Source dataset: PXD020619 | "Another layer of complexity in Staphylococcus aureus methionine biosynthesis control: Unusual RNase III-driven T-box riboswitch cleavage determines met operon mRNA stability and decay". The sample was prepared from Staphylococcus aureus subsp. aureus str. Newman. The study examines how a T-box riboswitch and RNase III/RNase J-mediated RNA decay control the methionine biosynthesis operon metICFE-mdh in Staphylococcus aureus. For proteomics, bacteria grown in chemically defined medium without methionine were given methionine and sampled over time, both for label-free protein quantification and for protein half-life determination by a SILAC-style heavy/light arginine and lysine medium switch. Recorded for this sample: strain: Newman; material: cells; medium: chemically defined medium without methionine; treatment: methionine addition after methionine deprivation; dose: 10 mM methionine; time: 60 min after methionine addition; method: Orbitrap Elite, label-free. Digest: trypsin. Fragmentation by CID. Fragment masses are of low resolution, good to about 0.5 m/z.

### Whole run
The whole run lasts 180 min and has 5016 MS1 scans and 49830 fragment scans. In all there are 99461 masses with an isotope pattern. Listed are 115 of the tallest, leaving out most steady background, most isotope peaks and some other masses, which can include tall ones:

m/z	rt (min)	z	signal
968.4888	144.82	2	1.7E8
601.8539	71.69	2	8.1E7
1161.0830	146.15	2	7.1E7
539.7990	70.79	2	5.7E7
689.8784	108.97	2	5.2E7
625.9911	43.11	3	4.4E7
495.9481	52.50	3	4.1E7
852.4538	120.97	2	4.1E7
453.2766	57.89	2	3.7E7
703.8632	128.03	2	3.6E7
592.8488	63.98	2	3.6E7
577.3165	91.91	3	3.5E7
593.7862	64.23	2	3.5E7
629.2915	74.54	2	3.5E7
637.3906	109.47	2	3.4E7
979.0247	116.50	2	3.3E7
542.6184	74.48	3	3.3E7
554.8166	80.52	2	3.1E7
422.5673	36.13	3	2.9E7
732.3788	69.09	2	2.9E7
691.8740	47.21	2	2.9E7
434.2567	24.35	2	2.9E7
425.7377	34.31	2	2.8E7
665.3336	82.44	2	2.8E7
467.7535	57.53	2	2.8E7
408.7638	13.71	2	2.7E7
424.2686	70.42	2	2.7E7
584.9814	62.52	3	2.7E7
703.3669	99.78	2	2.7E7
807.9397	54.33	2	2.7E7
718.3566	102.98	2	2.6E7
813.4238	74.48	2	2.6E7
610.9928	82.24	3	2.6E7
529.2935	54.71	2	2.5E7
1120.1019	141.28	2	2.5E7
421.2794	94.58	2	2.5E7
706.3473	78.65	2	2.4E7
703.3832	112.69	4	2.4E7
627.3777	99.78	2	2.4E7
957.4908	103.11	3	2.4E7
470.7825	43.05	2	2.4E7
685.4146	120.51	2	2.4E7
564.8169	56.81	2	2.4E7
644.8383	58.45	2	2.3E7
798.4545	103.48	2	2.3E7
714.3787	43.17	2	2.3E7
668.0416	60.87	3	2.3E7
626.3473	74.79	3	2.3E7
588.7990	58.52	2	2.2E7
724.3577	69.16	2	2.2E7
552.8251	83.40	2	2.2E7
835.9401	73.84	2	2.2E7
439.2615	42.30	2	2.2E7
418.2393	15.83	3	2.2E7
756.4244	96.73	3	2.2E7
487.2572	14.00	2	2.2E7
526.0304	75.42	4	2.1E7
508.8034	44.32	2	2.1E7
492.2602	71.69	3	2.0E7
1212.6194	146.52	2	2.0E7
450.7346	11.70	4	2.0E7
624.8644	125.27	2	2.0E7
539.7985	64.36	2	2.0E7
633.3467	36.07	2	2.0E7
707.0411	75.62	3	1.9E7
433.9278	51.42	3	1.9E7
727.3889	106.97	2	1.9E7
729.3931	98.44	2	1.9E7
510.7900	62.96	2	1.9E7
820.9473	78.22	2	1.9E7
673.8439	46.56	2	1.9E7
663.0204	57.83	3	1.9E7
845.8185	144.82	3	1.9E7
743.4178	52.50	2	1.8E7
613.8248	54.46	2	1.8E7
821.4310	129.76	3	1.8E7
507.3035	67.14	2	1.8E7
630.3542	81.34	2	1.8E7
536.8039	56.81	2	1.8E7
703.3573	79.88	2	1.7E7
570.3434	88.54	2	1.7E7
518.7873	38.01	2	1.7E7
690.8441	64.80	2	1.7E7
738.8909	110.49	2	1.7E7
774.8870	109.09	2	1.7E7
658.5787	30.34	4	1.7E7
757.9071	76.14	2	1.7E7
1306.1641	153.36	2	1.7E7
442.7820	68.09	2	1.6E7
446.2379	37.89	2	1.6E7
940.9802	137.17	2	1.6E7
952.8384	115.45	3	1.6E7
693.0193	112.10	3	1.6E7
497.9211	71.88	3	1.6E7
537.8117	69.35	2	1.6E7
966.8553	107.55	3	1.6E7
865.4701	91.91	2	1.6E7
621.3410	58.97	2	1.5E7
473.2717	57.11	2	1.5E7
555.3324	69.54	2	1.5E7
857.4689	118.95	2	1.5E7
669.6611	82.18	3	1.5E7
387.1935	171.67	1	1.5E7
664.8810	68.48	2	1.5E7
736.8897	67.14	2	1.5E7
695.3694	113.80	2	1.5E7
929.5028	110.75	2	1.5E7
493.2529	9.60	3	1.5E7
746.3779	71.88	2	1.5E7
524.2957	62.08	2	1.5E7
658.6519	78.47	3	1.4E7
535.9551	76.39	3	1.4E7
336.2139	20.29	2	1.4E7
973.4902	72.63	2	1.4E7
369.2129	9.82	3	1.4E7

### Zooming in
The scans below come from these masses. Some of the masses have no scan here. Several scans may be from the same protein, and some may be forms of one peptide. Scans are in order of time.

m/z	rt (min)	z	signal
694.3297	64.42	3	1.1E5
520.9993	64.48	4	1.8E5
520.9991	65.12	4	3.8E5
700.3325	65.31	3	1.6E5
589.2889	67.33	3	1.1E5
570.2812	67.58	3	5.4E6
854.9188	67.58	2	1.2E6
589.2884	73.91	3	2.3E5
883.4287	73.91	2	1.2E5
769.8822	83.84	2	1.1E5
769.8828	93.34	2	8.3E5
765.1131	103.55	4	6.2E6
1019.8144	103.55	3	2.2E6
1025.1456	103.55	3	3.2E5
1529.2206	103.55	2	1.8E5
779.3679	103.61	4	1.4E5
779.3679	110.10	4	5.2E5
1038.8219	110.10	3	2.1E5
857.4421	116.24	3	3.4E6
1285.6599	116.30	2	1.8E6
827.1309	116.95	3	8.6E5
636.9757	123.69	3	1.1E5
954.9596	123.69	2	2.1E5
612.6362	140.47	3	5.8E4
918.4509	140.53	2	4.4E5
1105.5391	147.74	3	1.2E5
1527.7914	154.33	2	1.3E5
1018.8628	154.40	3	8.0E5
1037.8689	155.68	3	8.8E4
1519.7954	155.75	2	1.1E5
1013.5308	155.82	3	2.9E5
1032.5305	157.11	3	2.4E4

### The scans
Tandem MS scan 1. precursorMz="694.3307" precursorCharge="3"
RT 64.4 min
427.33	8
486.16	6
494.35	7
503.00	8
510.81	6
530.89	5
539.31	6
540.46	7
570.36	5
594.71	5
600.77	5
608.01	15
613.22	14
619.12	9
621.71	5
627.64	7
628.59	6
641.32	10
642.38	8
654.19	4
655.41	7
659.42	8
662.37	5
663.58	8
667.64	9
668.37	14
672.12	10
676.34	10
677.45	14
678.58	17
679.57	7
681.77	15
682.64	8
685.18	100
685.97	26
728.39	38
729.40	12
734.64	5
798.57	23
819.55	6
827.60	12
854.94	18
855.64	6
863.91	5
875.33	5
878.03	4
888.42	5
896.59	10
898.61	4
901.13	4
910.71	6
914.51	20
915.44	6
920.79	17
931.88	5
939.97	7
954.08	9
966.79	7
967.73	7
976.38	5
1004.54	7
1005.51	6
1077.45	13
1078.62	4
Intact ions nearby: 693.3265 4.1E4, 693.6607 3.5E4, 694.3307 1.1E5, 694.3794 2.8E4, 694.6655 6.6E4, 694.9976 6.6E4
Suggested sequence: M(ox)D(-h2o)KLGANFEYSVSTLHDR
Est. probability: 85%
Source protein: Elongation factor G (fusA, P68790)
What each peak is:
728.39  y6 or b7
798.57  y14++
914.51  y8
854.94  y15++
677.45  y11++ or b12++
613.22  y16+++
668.37  b12-H2O++ or y11-H2O++
1077.45  y9
827.60  y7
641.32  y5
896.59  b16++
954.08  b17++
503.00  b9++
427.33  y3
540.46  y4
1004.54  b9
539.31  y9++
915.44  y8 isotope
1078.62  y9 isotope

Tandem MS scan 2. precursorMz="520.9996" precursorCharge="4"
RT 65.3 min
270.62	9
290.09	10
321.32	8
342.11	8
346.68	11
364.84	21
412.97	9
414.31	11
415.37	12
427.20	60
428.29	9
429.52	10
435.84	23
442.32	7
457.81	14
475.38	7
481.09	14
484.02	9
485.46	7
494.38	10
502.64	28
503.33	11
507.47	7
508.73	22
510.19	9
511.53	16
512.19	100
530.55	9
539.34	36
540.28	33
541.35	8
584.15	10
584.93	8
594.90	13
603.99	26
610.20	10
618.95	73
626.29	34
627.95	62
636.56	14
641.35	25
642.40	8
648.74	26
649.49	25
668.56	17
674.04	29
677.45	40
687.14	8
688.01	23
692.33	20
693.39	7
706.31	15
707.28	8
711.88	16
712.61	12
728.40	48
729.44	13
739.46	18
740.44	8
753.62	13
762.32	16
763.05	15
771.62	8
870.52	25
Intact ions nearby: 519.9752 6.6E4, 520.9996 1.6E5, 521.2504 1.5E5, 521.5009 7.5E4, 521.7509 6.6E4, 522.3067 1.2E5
Suggested sequence: no peptide assigned

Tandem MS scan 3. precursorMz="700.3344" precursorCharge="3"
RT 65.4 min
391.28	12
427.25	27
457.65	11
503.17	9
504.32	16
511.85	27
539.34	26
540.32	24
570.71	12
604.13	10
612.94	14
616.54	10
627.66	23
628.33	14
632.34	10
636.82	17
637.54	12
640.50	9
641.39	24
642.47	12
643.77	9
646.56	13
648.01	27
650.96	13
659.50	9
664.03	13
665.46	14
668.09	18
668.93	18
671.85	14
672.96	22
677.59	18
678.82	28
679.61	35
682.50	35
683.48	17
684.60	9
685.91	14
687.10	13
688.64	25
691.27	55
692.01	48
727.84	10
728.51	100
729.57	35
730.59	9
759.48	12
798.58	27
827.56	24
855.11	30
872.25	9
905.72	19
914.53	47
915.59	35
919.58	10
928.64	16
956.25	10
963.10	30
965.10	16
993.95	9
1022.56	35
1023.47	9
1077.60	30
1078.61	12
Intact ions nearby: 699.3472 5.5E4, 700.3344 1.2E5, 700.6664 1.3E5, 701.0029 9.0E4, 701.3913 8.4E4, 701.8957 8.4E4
Compared with scan 1, the neutral mass is about 18.01 Da heavier. Shared peaks include that scan's y4, y5, y7, y8, y9, y9++, y14++ and y15++. Moved by the same mass, divided by the ion's charge: that scan's b9 to 1022.56, b9++ to 511.85, b16++ to 905.72, b17++ to 963.10.
Suggested sequence: M(ox)DKLGANFEYSVSTLHDR
Est. probability: 99%
Source protein: Elongation factor G (fusA, P68790)
What each peak is:
728.51  y6
914.53  y8
729.57  y6 isotope
915.59  y8 isotope
1022.56  b9
963.10  b17++
1077.60  y9
855.11  y15++
427.25  y3
511.85  b9++
798.58  y14++
539.34  y9++
827.56  y7
641.39  y5
540.32  y4
905.72  b16++
677.59  y11++ or b12-H2O++
636.82  b11++
504.32  b4
391.28  b3
642.47  y5 isotope
1078.61  y9 isotope
604.13  y10++ or b16+++
632.34  b6
1023.47  b9 isotope

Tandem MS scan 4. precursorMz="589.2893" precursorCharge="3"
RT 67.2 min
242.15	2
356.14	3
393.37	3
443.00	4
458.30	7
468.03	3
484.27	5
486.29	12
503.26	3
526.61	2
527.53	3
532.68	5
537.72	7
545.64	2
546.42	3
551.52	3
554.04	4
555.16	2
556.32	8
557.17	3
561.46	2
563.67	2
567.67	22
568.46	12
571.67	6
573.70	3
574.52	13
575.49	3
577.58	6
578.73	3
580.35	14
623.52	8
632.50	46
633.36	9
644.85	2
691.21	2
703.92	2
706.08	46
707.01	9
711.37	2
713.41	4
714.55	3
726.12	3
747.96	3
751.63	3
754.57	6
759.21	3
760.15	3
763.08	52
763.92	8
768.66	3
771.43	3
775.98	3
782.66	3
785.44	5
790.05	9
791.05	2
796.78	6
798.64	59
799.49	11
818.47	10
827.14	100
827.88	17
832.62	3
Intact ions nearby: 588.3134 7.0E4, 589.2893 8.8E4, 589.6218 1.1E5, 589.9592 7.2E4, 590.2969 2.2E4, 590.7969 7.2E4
Suggested sequence: LGANFEYSVSTLH(cam)DR
Est. probability: 60%
Not ruled out: LGANFEYSVSTLHD(cam)R 15%
Source protein: Elongation factor G (fusA, P68790), if the peptide is right
What each peak is, taking the likeliest candidate:
827.14  y14++
798.64  y13++
763.08  y12++
632.50  y10++
706.08  y11++
567.67  y9++
580.35  y4-NH3
486.29  y8++ or b5-NH3
484.27  y3
785.44  y6
356.14  b4
503.26  b5
242.15  b3

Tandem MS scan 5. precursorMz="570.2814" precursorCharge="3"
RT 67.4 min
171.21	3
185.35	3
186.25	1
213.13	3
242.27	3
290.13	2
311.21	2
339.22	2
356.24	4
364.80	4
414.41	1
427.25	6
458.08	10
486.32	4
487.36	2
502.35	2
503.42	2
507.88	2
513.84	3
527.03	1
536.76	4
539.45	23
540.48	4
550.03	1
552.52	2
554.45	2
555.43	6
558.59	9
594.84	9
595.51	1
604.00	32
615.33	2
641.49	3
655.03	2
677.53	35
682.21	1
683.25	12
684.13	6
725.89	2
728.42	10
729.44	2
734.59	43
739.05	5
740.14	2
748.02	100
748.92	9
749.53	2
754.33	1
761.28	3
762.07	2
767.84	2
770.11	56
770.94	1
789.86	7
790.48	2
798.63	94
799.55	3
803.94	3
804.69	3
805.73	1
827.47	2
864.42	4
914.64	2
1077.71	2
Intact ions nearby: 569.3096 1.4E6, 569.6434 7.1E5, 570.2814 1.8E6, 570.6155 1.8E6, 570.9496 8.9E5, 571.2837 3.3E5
Relative to scan 3, this peptide measures about 390.16 Da lighter. Recurring here: that scan's y3, y5, y6, y7, y8, y9++ and y14++. Shifted by that mass: scan 3's b6 to 242.27 (b3 here).
Suggested sequence: LGANFEYSVSTLHDR
Est. probability: 99%
Source protein: Elongation factor G (fusA, P68790)
What each peak is:
798.63  y14++
770.11  y13++
734.59  y12++
677.53  y11++
604.00  y10++
539.45  y9++
458.08  y8++
728.42  y6
594.84  y10-H2O++
427.25  y3
364.80  y6++
864.42  b8-H2O
486.32  b5-NH3
356.24  b4
641.49  y5
242.27  b3
171.21  b2
914.64  y8
503.42  b5
339.22  b4-NH3
827.47  y7
729.44  y6 isotope
487.36  b5-NH3 isotope

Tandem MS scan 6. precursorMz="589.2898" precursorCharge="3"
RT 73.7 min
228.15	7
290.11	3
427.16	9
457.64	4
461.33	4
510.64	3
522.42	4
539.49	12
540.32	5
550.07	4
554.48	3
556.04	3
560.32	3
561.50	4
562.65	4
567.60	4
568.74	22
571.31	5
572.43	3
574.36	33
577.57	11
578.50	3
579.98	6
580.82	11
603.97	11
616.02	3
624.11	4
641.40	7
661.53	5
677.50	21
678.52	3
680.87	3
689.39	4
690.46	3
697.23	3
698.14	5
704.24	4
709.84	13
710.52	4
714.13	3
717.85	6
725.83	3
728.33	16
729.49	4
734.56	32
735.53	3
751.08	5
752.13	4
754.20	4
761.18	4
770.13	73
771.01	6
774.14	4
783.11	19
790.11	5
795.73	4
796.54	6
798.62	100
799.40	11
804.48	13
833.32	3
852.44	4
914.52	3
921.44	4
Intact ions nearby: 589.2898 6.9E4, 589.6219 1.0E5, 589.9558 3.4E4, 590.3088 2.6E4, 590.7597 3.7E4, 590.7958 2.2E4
Relative to scan 5, the neutral mass is about 57.03 Da heavier. Recurring here: scan 5's y6, y8, y9++, y10++, y11++, y12++, y13++ and y14++. Moved by the same mass: that scan's b2 to 228.15, b5 to 560.32.
Suggested sequence: (cam)-LGANFEYSVSTLHDR
Est. probability: 85%
Source protein: Elongation factor G (fusA, P68790)
What each peak is:
798.62  y14++
770.13  y13++
734.56  y12++
677.50  y11++
728.33  y6
539.49  y9++
603.97  y10++
427.16  y3
228.15  b2
641.40  y5
729.49  y6 isotope
921.44  b8-H2O
689.39  b6
852.44  b7
914.52  y8
560.32  b5
290.11  y2

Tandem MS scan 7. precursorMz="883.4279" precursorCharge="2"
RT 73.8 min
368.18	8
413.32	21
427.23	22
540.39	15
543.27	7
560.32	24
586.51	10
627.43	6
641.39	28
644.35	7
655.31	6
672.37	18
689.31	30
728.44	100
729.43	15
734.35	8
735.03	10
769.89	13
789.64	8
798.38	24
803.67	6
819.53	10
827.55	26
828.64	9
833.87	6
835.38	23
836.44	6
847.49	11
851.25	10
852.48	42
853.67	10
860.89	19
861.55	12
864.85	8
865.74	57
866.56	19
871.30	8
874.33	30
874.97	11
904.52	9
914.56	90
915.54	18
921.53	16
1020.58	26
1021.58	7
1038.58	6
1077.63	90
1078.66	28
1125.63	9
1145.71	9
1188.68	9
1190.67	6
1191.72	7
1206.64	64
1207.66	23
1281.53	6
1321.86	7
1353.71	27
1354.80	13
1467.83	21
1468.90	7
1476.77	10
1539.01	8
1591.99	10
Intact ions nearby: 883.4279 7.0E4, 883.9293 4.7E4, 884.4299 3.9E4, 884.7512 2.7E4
Same neutral mass as scan 6, in a different charge state and at about the same time. Recurring here: that scan's b7, y3, y5, y6, y8, y12++, y13++ and y14++.
Suggested sequence: (cam)-LGANFEYSVSTLHDR
Est. probability: 90%
Source protein: Elongation factor G (fusA, P68790)
What each peak is:
728.44  y6
914.56  y8
1077.63  y9
1206.64  y10
852.48  b7
874.33  parent-H2O++
689.31  b6
1078.66  y9 isotope
641.39  y5
1353.71  y11
1020.58  b9-H2O
827.55  y7
560.32  b5
798.38  y14++
1207.66  y10 isotope
835.38  b7-NH3
427.23  y3
1467.83  y12
413.32  b4
915.54  y8 isotope
672.37  b6-NH3
921.53  b8-H2O
540.39  y4
729.43  y6 isotope
769.89  y13++
1354.80  y11 isotope
1476.77  b13
853.67  b7 isotope
1188.68  y10-H2O
1125.63  b10
828.64  y7 isotope
734.35  y12++
789.64  y14-H2O++
543.27  b5-NH3
1468.90  y12 isotope
1321.86  b12-H2O
836.44  b7-NH3 isotope
1038.58  b9

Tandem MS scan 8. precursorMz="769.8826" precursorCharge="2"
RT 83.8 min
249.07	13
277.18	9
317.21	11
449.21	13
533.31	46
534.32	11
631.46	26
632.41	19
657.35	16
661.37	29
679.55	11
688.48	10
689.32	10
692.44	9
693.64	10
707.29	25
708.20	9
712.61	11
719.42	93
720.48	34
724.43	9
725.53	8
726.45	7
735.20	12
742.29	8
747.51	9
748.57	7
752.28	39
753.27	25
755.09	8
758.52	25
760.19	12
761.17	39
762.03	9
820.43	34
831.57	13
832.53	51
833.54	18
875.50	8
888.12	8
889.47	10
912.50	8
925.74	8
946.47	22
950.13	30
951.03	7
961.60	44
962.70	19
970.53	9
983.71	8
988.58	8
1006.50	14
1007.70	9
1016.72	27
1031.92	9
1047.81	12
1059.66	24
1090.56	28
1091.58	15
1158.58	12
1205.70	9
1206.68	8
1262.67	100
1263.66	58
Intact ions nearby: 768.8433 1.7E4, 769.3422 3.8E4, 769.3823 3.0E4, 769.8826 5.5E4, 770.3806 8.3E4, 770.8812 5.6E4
Suggested sequence: YLGDEEISVSELK(cam)
Est. probability: 40%
Not ruled out: YLGDEEISVSE(cam)LK 30%
Source protein: Elongation factor G (fusA, P68790), if the peptide is right
What each peak is, taking the likeliest candidate:
1262.67  y11
719.42  y6
1263.66  y11 isotope
832.53  y7
533.31  y4
961.60  y8
761.17  parent-H2O++
820.43  b7
720.48  y6 isotope
1090.56  y9
707.29  b6
632.41  y5
962.70  y8 isotope
833.54  y7 isotope
1091.58  y9 isotope
1006.50  b9
449.21  b4
317.21  y2
534.32  y4 isotope
689.32  b6-H2O
889.47  b8-H2O
688.48  y12++
277.18  b2
1205.70  y10
708.20  b6 isotope
1007.70  b9 isotope
1206.68  y10 isotope
988.58  b9-H2O

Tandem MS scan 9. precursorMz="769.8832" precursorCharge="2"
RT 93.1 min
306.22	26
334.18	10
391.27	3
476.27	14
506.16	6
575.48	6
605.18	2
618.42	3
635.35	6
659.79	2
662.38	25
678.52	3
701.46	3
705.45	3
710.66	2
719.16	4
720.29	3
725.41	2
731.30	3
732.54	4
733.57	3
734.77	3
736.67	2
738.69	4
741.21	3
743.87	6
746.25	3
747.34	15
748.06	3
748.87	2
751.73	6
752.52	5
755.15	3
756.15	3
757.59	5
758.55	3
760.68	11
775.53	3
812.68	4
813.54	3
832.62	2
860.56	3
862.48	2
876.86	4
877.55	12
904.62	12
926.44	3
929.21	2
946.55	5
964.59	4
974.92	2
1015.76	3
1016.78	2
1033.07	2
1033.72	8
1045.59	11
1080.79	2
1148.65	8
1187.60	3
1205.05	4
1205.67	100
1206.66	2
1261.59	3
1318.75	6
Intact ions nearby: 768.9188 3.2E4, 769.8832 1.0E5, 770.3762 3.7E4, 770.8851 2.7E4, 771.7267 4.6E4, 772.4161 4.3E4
Suggested sequence: (cam)-YLGDEEISVSELK
Est. probability: 75%
Source protein: Elongation factor G (fusA, P68790), if the peptide is right
What each peak is:
1205.67  y11
306.22  a2
662.38  y6
747.34  b6-NH3
476.27  y4
904.62  y8
877.55  b7
760.68  parent-H2O++
1045.59  b9-H2O
334.18  b2
1148.65  y10
1033.72  y9
506.16  b4
1318.75  y12
635.35  b5
575.48  y5
757.59  y7-H2O
946.55  b8-H2O
964.59  b8
1187.60  y11-H2O
775.53  y7
1261.59  b11-H2O
391.27  b3
1206.66  y11 isotope

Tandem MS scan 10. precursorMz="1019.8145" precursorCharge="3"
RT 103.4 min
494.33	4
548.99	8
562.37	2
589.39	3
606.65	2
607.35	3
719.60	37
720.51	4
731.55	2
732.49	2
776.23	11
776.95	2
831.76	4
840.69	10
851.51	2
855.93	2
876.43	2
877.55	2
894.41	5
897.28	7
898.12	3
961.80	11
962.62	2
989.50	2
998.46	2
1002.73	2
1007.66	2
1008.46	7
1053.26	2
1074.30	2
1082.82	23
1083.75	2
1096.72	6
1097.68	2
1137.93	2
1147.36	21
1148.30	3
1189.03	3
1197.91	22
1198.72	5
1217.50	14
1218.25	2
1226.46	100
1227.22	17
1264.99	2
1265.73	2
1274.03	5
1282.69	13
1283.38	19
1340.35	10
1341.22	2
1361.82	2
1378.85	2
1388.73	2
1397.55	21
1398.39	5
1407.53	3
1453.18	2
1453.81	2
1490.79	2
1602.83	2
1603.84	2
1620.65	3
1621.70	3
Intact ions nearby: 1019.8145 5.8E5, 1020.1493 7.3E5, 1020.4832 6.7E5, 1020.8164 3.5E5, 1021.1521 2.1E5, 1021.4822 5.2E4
Suggested sequence: YTNDLGTEIEEIEIPEDHLDRAEEAR
Est. probability: 99%
Source protein: Elongation factor G (fusA, P68790)
What each peak is:
1226.46  y21++
719.60  y12++
1082.82  y18++
1197.91  y20++
1397.55  y24++
1147.36  y19++
1217.50  y21-H2O++ or y21-NH3++
1282.69  y22++
961.80  y16++
776.23  y13++
1340.35  y23++
840.69  y14++
548.99  y9++
897.28  y15++
1096.72  y9
894.41  b8
494.33  b4
589.39  b5-H2O
1621.70  b14 isotope
1620.65  b14
607.35  b5
1007.66  b9
1378.85  b12
1602.83  b14-H2O
731.55  y6
1490.79  b13-NH3
1097.68  y9 isotope

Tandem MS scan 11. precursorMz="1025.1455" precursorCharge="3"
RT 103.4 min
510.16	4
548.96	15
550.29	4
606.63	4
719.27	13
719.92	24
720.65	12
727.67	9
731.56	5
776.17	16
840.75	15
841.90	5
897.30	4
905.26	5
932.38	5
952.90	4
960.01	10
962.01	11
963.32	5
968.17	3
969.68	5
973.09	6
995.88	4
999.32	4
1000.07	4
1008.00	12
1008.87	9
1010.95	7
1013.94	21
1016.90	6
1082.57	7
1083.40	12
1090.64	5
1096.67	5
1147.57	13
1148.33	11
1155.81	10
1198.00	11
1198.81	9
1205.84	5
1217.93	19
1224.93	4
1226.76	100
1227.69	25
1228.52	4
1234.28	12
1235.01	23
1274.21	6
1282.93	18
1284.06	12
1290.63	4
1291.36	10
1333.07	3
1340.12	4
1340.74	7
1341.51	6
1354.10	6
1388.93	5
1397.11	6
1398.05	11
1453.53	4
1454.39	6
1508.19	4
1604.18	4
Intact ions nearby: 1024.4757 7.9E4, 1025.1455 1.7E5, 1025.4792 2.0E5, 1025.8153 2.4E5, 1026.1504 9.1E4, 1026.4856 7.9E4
Suggested sequence: not identified

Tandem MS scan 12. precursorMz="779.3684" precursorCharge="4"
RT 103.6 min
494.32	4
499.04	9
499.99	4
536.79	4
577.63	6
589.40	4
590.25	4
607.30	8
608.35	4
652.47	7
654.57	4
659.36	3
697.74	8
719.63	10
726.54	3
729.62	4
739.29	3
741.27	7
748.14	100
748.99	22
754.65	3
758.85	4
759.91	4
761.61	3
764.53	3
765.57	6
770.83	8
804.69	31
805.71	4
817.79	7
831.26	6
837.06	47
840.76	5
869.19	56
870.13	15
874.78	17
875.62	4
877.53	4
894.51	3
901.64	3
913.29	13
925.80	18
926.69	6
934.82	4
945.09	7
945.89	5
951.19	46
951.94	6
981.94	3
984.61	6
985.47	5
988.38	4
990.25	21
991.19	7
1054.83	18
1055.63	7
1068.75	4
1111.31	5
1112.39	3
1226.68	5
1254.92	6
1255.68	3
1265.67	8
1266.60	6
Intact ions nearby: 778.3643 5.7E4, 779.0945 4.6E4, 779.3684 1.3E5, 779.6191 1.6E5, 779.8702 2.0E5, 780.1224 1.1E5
Suggested sequence: YTNDLGTEIEEIEIPEDH(cam)LDRAEEAR
Est. probability: 35%
Not ruled out: YTNDLGTEIEEIEIPEDHLD(cam)RAEEAR 10%; YTNDLGTEIEEIEIPEDHLDRAE(cam)EAR 5%; YTNDLGTEIEEIEIPEDHLDRAEE(cam)AR 5%
Source protein: Elongation factor G (fusA, P68790), if the peptide is right
What each peak is, taking the likeliest candidate:
748.14  y12++
869.19  y14++
837.06  y21+++
951.19  y24+++
804.69  y13++
990.25  y16++
925.80  y15++
1054.83  y17++
874.78  y22+++
1265.67  b11
607.30  b5
765.57  b7
1266.60  b11 isotope
1111.31  y18++
494.32  b4
894.51  b8

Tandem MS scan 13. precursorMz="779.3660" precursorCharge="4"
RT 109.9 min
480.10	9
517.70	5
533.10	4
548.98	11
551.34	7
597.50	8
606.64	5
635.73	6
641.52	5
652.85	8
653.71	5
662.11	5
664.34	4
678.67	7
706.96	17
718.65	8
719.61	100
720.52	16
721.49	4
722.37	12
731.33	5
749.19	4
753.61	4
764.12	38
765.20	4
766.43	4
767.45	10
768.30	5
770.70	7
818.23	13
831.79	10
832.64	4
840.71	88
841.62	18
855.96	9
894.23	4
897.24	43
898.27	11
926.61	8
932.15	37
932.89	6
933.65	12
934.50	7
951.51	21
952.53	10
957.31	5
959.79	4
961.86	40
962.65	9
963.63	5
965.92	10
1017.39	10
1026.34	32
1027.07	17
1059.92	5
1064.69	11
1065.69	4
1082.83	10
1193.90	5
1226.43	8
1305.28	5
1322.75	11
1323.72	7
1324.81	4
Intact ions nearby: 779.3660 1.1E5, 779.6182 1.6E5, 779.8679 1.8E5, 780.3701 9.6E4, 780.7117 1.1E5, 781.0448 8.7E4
Relative to scan 10, the neutral mass is about 57.01 Da heavier. Recurring here: scan 10's y9++, y12++, y14++, y15++, y16++, y18++ and y21++. Moved by the same mass: that scan's b4 to 551.34, b5 to 664.34, b8 to 951.51, b9 to 1064.69.
Suggested sequence: (cam)-YTNDLGTEIEEIEIPEDHLDRAEEAR
Est. probability: 70%
Not ruled out: YTND(cam)LGTEIEEIEIPEDHLDRAEEAR 5%
Source protein: Elongation factor G (fusA, P68790), if the peptide is right
What each peak is, taking the likeliest candidate:
719.61  y12++
840.71  y14++
897.24  y15++
961.86  y16++
932.15  y24+++
1026.34  y17++
951.51  b8
933.65  b8-H2O
722.37  y18+++
548.98  y9++
1064.69  b9
1322.75  b11
965.92  y25+++
1082.83  y18++
597.50  b10++ or y10-H2O++
1226.43  y21++
551.34  b4
1065.69  b9 isotope
664.34  b5

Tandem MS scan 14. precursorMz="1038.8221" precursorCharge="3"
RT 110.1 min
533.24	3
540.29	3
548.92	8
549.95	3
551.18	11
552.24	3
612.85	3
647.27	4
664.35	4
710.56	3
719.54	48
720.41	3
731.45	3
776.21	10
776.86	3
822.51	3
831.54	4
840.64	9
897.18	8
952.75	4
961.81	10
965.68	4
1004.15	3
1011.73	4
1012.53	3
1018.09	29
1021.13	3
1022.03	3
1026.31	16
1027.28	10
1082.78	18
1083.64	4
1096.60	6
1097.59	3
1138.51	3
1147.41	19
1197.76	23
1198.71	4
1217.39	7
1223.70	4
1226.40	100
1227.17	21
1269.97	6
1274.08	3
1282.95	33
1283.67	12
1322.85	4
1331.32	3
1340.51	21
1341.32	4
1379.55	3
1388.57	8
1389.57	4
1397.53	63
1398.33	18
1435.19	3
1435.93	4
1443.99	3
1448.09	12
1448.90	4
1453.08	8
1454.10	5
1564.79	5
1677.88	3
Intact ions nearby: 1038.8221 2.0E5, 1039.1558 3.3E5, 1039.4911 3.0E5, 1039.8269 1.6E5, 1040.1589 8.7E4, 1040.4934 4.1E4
Relative to scan 10, the neutral mass is about 57.02 Da heavier. Recurring here: scan 10's y15++, y16++, y18++, y19++, y20++, y21++, y22++ and y24++. Shifted by that mass: that scan's b4 to 551.18, b5 to 664.35, b14 to 1677.88.
Suggested sequence: (cam)-YTNDLGTEIEEIEIPEDHLDRAEEAR
Est. probability: 80%
Source protein: Elongation factor G (fusA, P68790), if the peptide is right
What each peak is:
1226.40  y21++
1397.53  y24++
719.54  y12++
1282.95  y22++
1197.76  y20++
1340.51  y11
1147.41  y19++
1082.78  y18++
1026.31  y17++
1448.09  y25++
551.18  b4
776.21  y13++
961.81  y16++
840.64  y14++
1388.57  y24-H2O++ or y24-NH3++
897.18  y15++
548.92  y9++
1096.60  y9
1564.79  b13
664.35  b5
647.27  b5-NH3
1341.32  y11 isotope
1435.19  b24++
822.51  b7
1677.88  b14
731.45  y6
552.24  b4 isotope
1097.59  y9 isotope

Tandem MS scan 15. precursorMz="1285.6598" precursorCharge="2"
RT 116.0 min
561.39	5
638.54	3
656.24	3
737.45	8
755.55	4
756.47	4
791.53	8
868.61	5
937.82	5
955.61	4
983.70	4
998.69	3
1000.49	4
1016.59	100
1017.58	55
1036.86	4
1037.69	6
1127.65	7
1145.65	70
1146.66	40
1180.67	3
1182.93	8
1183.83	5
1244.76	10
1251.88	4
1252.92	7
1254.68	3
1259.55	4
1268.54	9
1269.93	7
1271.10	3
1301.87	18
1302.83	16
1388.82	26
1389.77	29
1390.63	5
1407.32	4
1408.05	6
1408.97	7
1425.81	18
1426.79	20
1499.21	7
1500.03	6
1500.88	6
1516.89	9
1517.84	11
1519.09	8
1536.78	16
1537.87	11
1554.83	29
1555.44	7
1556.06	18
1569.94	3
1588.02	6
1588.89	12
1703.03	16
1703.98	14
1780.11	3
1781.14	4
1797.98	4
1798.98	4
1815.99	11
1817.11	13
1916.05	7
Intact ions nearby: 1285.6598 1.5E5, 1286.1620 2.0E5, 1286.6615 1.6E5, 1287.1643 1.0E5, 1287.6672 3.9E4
Suggested sequence: VLDGAVTVLDAQSGVEPQTETVWR
Est. probability: 99%
Source protein: Elongation factor G (fusA, P68790)
What each peak is:
1016.59  y8
1145.65  y9
1017.58  y8 isotope
1146.66  y9 isotope
1554.83  b16
1388.82  y12
1426.79  b15 isotope
1425.81  b15
1301.87  y11
1302.83  y11 isotope
1536.78  b16-H2O
1703.03  y15
1703.98  y15 isotope
1817.11  y16 isotope
1815.99  y16
1517.84  y13 isotope
1244.76  y10
1516.89  y13
1182.93  b12
737.45  b8-H2O
791.53  y6
1127.65  y9-H2O
1269.93  b13
1408.97  b15-NH3
1037.69  b11-NH3
1588.02  y14
868.61  b9
561.39  y4
1183.83  b12 isotope
1781.14  b18 isotope
755.55  b8
955.61  a10
983.70  b10
1797.98  y16-H2O
1251.88  b13-H2O
998.69  y8-H2O
638.54  b7-H2O
1780.11  b18
1271.10  b13 isotope
1569.94  y14-H2O

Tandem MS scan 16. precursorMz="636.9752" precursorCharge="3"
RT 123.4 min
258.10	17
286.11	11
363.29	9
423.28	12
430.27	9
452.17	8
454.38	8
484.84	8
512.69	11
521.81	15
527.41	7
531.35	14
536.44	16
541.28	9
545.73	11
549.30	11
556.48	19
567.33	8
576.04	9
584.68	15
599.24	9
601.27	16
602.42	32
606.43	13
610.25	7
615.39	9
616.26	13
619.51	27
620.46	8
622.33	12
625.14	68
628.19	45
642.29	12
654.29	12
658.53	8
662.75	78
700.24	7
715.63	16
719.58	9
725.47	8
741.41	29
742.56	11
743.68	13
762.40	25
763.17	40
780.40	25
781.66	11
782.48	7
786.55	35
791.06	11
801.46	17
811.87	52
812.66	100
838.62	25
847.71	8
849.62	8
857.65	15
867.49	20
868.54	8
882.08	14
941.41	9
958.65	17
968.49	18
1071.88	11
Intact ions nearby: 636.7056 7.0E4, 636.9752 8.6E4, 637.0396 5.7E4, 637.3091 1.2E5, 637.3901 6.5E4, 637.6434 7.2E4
Suggested sequence: (cam)-ASLIEAVAETSDELM(ox)EK
Est. probability: 60%
Source protein: Elongation factor G (fusA, P68790), if the peptide is right
What each peak is:
812.66  b8
741.41  b7
780.40  y6
762.40  y6-H2O
867.49  y7
556.48  b11-H2O++
968.49  y8
536.44  y4
521.81  b10++
882.08  b16++ or y16-H2O++
423.28  y3
642.29  b6
791.06  y14++
742.56  b7 isotope
549.30  y9++
941.41  b9
484.84  y8++
868.54  y7 isotope
847.71  y15++

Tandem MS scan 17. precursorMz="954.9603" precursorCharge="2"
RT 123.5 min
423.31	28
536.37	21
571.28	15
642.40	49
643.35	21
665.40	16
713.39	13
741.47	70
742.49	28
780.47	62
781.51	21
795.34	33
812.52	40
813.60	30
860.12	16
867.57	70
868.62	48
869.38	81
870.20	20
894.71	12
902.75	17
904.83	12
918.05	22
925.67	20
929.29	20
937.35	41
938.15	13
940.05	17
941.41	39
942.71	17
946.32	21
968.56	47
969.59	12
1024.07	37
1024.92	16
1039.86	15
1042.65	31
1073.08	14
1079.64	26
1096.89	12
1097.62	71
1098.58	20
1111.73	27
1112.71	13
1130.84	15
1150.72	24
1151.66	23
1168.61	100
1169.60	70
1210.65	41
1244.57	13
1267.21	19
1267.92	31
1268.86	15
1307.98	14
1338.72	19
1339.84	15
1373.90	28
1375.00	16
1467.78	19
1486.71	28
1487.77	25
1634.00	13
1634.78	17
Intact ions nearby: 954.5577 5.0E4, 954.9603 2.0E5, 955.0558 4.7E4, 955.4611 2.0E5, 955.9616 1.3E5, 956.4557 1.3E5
Suggested sequence: (cam)-ASLIEAVAETSDELM(ox)EK
Est. probability: 70%
Source protein: Elongation factor G (fusA, P68790), if the peptide is right
What each peak is:
1168.61  y10
1097.62  y9
867.57  y7
741.47  b7
1169.60  y10 isotope
780.47  y6
642.40  b6
868.62  y7 isotope
968.56  y8
812.52  b8
1042.65  b10
423.31  y3
1486.71  b14
742.49  b7 isotope
1111.73  b11-H2O
1487.77  b14 isotope
643.35  b6 isotope
946.32  parent-H2O++
536.37  y4
781.51  y6 isotope
1098.58  y9 isotope
1467.78  y13
1338.72  y12
665.40  y5
571.28  b5
1339.84  y12 isotope
1112.71  b11-H2O isotope
1244.57  b12
1634.00  b15
969.59  y8 isotope

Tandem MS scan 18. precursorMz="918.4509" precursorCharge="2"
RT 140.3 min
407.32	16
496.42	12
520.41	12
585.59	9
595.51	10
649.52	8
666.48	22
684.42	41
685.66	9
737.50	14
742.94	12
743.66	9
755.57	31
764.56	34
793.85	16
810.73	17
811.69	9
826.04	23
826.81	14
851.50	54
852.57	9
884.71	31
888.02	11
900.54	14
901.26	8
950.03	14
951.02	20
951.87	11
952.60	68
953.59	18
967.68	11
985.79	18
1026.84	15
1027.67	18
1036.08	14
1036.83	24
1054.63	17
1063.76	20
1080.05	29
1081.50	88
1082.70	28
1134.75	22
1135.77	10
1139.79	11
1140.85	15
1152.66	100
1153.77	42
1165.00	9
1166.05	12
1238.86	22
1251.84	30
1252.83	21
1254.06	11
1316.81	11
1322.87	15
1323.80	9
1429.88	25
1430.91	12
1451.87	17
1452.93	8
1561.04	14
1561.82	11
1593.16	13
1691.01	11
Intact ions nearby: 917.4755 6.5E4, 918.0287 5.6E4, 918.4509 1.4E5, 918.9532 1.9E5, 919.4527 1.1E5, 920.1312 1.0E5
Suggested sequence: ASLIEAVAETSDELMEK
Est. probability: 99%
Source protein: Elongation factor G (fusA, P68790)
What each peak is:
1152.66  y10
1081.50  y9
952.60  y8
851.50  y7
1153.77  y10 isotope
684.42  b7
764.56  y6
755.57  b8
884.71  b9
1251.84  y11
1429.88  b14
1134.75  y10-H2O
666.48  b7-H2O
1252.83  y11 isotope
953.59  y8 isotope
985.79  b10
1054.63  b11-H2O
1451.87  y13
407.32  y3
1322.87  y12
737.50  b8-H2O
1561.04  b15
496.42  b5-H2O
520.41  y4
1430.91  b14 isotope
1316.81  b13
967.68  b10-H2O
1135.77  y10-H2O isotope
852.57  y7 isotope
1323.80  y12 isotope
585.59  b6
649.52  y5
1452.93  y13 isotope

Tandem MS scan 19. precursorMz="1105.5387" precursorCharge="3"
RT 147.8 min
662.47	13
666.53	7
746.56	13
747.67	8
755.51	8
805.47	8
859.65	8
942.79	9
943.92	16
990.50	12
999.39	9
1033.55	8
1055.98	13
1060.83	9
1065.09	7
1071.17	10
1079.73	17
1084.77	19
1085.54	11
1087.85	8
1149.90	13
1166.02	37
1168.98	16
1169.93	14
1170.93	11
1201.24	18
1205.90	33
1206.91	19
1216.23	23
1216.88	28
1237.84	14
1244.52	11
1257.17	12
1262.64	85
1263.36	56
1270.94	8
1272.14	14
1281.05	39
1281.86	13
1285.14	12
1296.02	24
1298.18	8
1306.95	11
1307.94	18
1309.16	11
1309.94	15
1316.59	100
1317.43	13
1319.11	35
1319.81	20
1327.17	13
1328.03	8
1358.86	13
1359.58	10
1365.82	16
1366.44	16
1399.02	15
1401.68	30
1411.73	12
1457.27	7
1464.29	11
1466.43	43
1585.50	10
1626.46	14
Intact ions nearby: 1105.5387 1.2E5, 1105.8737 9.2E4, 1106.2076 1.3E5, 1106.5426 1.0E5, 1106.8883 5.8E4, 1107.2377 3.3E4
Suggested sequence: ASLIEAVAETSDELM(ox)EKYLGDEEISVSELK
Est. probability: 90%
Source protein: Elongation factor G (fusA, P68790)
What each peak is:
1316.59  y23++
1281.05  y22++
1166.02  y20++
1319.11  y12
1205.90  y11
1216.23  y21++
1206.91  y11 isotope
1365.82  y24++
943.92  y16++
662.47  y6
1055.98  b19++ or y18-H2O++
999.39  b18++
755.51  b8
1270.94  b23++
666.53  b7-H2O

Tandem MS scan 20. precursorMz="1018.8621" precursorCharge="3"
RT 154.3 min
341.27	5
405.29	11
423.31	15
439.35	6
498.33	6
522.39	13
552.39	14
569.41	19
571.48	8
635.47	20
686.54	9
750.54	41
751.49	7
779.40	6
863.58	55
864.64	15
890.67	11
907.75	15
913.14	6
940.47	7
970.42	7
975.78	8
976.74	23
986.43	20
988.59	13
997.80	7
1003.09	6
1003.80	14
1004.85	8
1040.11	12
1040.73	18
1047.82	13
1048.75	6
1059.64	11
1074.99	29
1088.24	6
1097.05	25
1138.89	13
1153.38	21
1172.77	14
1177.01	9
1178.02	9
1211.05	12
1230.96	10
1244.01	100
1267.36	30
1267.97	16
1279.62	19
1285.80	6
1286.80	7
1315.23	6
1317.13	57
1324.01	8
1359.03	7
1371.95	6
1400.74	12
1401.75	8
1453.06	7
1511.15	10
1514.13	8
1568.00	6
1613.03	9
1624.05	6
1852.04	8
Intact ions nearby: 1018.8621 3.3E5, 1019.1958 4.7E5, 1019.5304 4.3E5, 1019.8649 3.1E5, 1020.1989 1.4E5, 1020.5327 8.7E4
Suggested sequence: LQANAAPIQLPIGAEDEFEAIIDLVEM(ox)K
Est. probability: 99%
Source protein: Elongation factor G (fusA, P68790)
What each peak is:
1244.01  y22++
1317.13  b25++
863.58  y7
750.54  y6
1267.36  b24++
1074.99  y19++
1097.05  b21++
976.74  y8
1153.38  b22++
635.47  y5
1279.62  y23++
569.41  b6
907.75  b9
423.31  y3
864.64  y7 isotope
552.39  b6-NH3
1138.89  y20++
522.39  y4
1047.82  y9
1211.05  b23++
1040.11  b20++
405.29  y3-H2O
890.67  b9-NH3
1230.96  b12
751.49  y6 isotope
1359.03  b14
498.33  b5
1568.00  y13
1048.75  y9 isotope
913.14  y16++
1371.95  y25++

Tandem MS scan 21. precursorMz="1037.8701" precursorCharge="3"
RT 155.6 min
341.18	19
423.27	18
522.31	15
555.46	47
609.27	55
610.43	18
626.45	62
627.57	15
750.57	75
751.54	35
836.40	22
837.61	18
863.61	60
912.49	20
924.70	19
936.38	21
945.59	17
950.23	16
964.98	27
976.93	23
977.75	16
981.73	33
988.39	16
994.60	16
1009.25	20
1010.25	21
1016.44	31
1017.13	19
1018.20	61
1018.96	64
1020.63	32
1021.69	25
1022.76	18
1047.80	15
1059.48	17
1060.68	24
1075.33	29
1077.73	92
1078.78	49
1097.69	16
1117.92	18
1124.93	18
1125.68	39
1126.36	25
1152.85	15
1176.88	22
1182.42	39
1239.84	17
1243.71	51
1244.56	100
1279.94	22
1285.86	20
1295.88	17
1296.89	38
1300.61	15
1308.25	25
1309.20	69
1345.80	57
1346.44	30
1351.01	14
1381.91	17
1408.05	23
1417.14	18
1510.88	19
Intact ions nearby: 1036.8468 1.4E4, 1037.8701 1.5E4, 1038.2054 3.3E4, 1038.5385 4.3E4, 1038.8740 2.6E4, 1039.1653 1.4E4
Suggested sequence: (cam)-LQANAAPIQLPIGAEDEFEAIIDLVEM(ox)K
Est. probability: 40%
Source protein: Elongation factor G (fusA, P68790), if the peptide is right
What each peak is:
1077.73  b10
750.57  y6
626.45  b6
1018.20  y18++
863.61  y7
1243.71  y22++
1078.78  b10 isotope
555.46  b5
751.54  y6 isotope
1060.68  b10-NH3
1176.88  y10
1009.25  y18-H2O++
423.27  y3
1295.88  b24++
627.57  b6 isotope
1047.80  y9
522.31  y4

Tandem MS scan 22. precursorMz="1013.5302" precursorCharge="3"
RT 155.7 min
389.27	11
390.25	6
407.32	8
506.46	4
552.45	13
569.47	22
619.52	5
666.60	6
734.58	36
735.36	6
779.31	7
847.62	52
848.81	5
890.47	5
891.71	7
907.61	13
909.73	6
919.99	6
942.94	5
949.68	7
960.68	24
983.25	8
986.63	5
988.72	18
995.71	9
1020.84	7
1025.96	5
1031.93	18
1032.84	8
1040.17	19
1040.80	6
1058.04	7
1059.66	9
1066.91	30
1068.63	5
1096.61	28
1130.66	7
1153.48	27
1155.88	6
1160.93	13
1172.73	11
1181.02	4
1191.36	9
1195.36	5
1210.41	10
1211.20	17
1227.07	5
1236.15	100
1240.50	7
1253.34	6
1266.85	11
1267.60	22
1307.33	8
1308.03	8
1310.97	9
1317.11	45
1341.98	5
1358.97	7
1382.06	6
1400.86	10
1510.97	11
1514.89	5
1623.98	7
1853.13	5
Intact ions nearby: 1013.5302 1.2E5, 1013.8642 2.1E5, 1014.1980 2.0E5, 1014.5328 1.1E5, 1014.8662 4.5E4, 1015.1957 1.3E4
Relative to scan 20, the neutral mass is about 16.00 Da lighter. Recurring here: scan 20's b6, b9, b14, b20++, b21++, b22++, b24++ and b25++. Moved by the same mass: that scan's y3 to 407.32, y4 to 506.46, y5 to 619.52, y6 to 734.58, y7 to 847.62.
Suggested sequence: LQANAAPIQLPIGAEDEFEAIIDLVEMK
Est. probability: 99%
Source protein: Elongation factor G (fusA, P68790)
What each peak is:
847.62  y7
1317.11  b25++
734.58  y6
1066.91  y19++
1096.61  b21++
1153.48  b22++
960.68  y8
1267.60  b24++
569.47  b6
1040.17  b20++
907.61  b9
552.45  b6-NH3
1160.93  y10
389.27  y3-H2O
995.71  b19-H2O++
407.32  y3
1020.84  b10
1358.97  b14
1130.66  y20++
666.60  b7
848.81  y7 isotope
1341.98  b14-NH3
619.52  y5
506.46  y4

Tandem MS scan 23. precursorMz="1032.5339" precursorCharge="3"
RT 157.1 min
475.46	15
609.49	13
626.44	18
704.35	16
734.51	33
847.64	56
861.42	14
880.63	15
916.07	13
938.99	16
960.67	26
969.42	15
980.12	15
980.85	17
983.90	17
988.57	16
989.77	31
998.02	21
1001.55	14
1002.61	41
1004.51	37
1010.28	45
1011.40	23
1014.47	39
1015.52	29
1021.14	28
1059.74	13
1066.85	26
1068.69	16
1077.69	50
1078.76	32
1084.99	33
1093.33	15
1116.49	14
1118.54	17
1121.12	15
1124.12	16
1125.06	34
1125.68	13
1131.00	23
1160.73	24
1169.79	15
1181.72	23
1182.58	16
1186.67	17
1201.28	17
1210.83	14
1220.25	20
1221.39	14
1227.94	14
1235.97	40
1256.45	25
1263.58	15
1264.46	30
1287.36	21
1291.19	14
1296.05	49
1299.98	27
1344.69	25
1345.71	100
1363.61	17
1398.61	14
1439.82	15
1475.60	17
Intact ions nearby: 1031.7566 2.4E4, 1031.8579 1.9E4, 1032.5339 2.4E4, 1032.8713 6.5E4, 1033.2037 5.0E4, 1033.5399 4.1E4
Suggested sequence: (cam)-LQANAAPIQLPIGAEDEFEAIIDLVEMK
Est. probability: 30%
Source protein: Elongation factor G (fusA, P68790), if the peptide is right
What each peak is:
847.64  y7
1077.69  b10
1296.05  b24++
1010.28  y18++
1235.97  y22++
1125.06  b21++
734.51  y6
1078.76  b10 isotope
1066.85  y19++
960.67  y8
1160.73  y10
1131.00  y20++
1181.72  b22++
626.44  b6
1475.60  b27++
1068.69  b20++
1059.74  b10-H2O or b20-H2O++

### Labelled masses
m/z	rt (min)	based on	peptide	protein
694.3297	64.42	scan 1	M(ox)D(-h2o)KLGANFEYSVSTLHDR	fusA
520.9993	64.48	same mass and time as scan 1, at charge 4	M(ox)D(-h2o)KLGANFEYSVSTLHDR	fusA
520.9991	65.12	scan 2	unknown	-
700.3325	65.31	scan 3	M(ox)DKLGANFEYSVSTLHDR	fusA
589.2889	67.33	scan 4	LGANFEYSVSTLH(cam)DR (uncertain)	fusA, if the peptide is right
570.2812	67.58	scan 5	LGANFEYSVSTLHDR	fusA
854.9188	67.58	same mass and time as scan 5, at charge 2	LGANFEYSVSTLHDR	fusA
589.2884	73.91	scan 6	(cam)-LGANFEYSVSTLHDR	fusA
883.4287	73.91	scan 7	(cam)-LGANFEYSVSTLHDR	fusA
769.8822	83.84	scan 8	YLGDEEISVSELK(cam) (only a guess)	fusA, if the peptide is right
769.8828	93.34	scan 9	(cam)-YLGDEEISVSELK (uncertain)	fusA, if the peptide is right
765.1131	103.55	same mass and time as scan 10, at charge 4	YTNDLGTEIEEIEIPEDHLDRAEEAR	fusA
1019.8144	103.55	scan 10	YTNDLGTEIEEIEIPEDHLDRAEEAR	fusA
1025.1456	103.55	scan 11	unknown	-
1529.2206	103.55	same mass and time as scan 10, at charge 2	YTNDLGTEIEEIEIPEDHLDRAEEAR	fusA
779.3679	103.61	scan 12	YTNDLGTEIEEIEIPEDH(cam)LDRAEEAR (only a guess)	fusA, if the peptide is right
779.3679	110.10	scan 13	(cam)-YTNDLGTEIEEIEIPEDHLDRAEEAR (uncertain)	fusA, if the peptide is right
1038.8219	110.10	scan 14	(cam)-YTNDLGTEIEEIEIPEDHLDRAEEAR (uncertain)	fusA, if the peptide is right
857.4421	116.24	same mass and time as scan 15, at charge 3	VLDGAVTVLDAQSGVEPQTETVWR	fusA
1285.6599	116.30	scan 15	VLDGAVTVLDAQSGVEPQTETVWR	fusA
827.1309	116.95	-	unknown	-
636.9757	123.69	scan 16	(cam)-ASLIEAVAETSDELM(ox)EK (uncertain)	fusA, if the peptide is right
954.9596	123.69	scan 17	(cam)-ASLIEAVAETSDELM(ox)EK (uncertain)	fusA, if the peptide is right
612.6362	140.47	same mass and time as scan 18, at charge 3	ASLIEAVAETSDELMEK	fusA
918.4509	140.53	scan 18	ASLIEAVAETSDELMEK	fusA
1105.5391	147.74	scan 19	ASLIEAVAETSDELM(ox)EKYLGDEEISVSELK	fusA
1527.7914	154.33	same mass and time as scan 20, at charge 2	LQANAAPIQLPIGAEDEFEAIIDLVEM(ox)K	fusA
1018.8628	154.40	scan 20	LQANAAPIQLPIGAEDEFEAIIDLVEM(ox)K	fusA
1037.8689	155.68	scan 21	(cam)-LQANAAPIQLPIGAEDEFEAIIDLVEM(ox)K (only a guess)	fusA, if the peptide is right
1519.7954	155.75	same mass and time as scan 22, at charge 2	LQANAAPIQLPIGAEDEFEAIIDLVEMK	fusA
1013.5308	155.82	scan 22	LQANAAPIQLPIGAEDEFEAIIDLVEMK	fusA
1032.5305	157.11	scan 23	(cam)-LQANAAPIQLPIGAEDEFEAIIDLVEMK (only a guess)	fusA, if the peptide is right

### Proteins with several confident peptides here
- Scans 1, 3, 5, 6, 7, 10, 15, 18, 19, 20 and 22: 7 peptides of Elongation factor G (fusA, P68790). These scans cover residues 98-121, 137-182 and 186-241 of its 693 residues. Scans 4, 8, 9, 12, 13, 14, 16, 17, 21 and 23 may belong here too.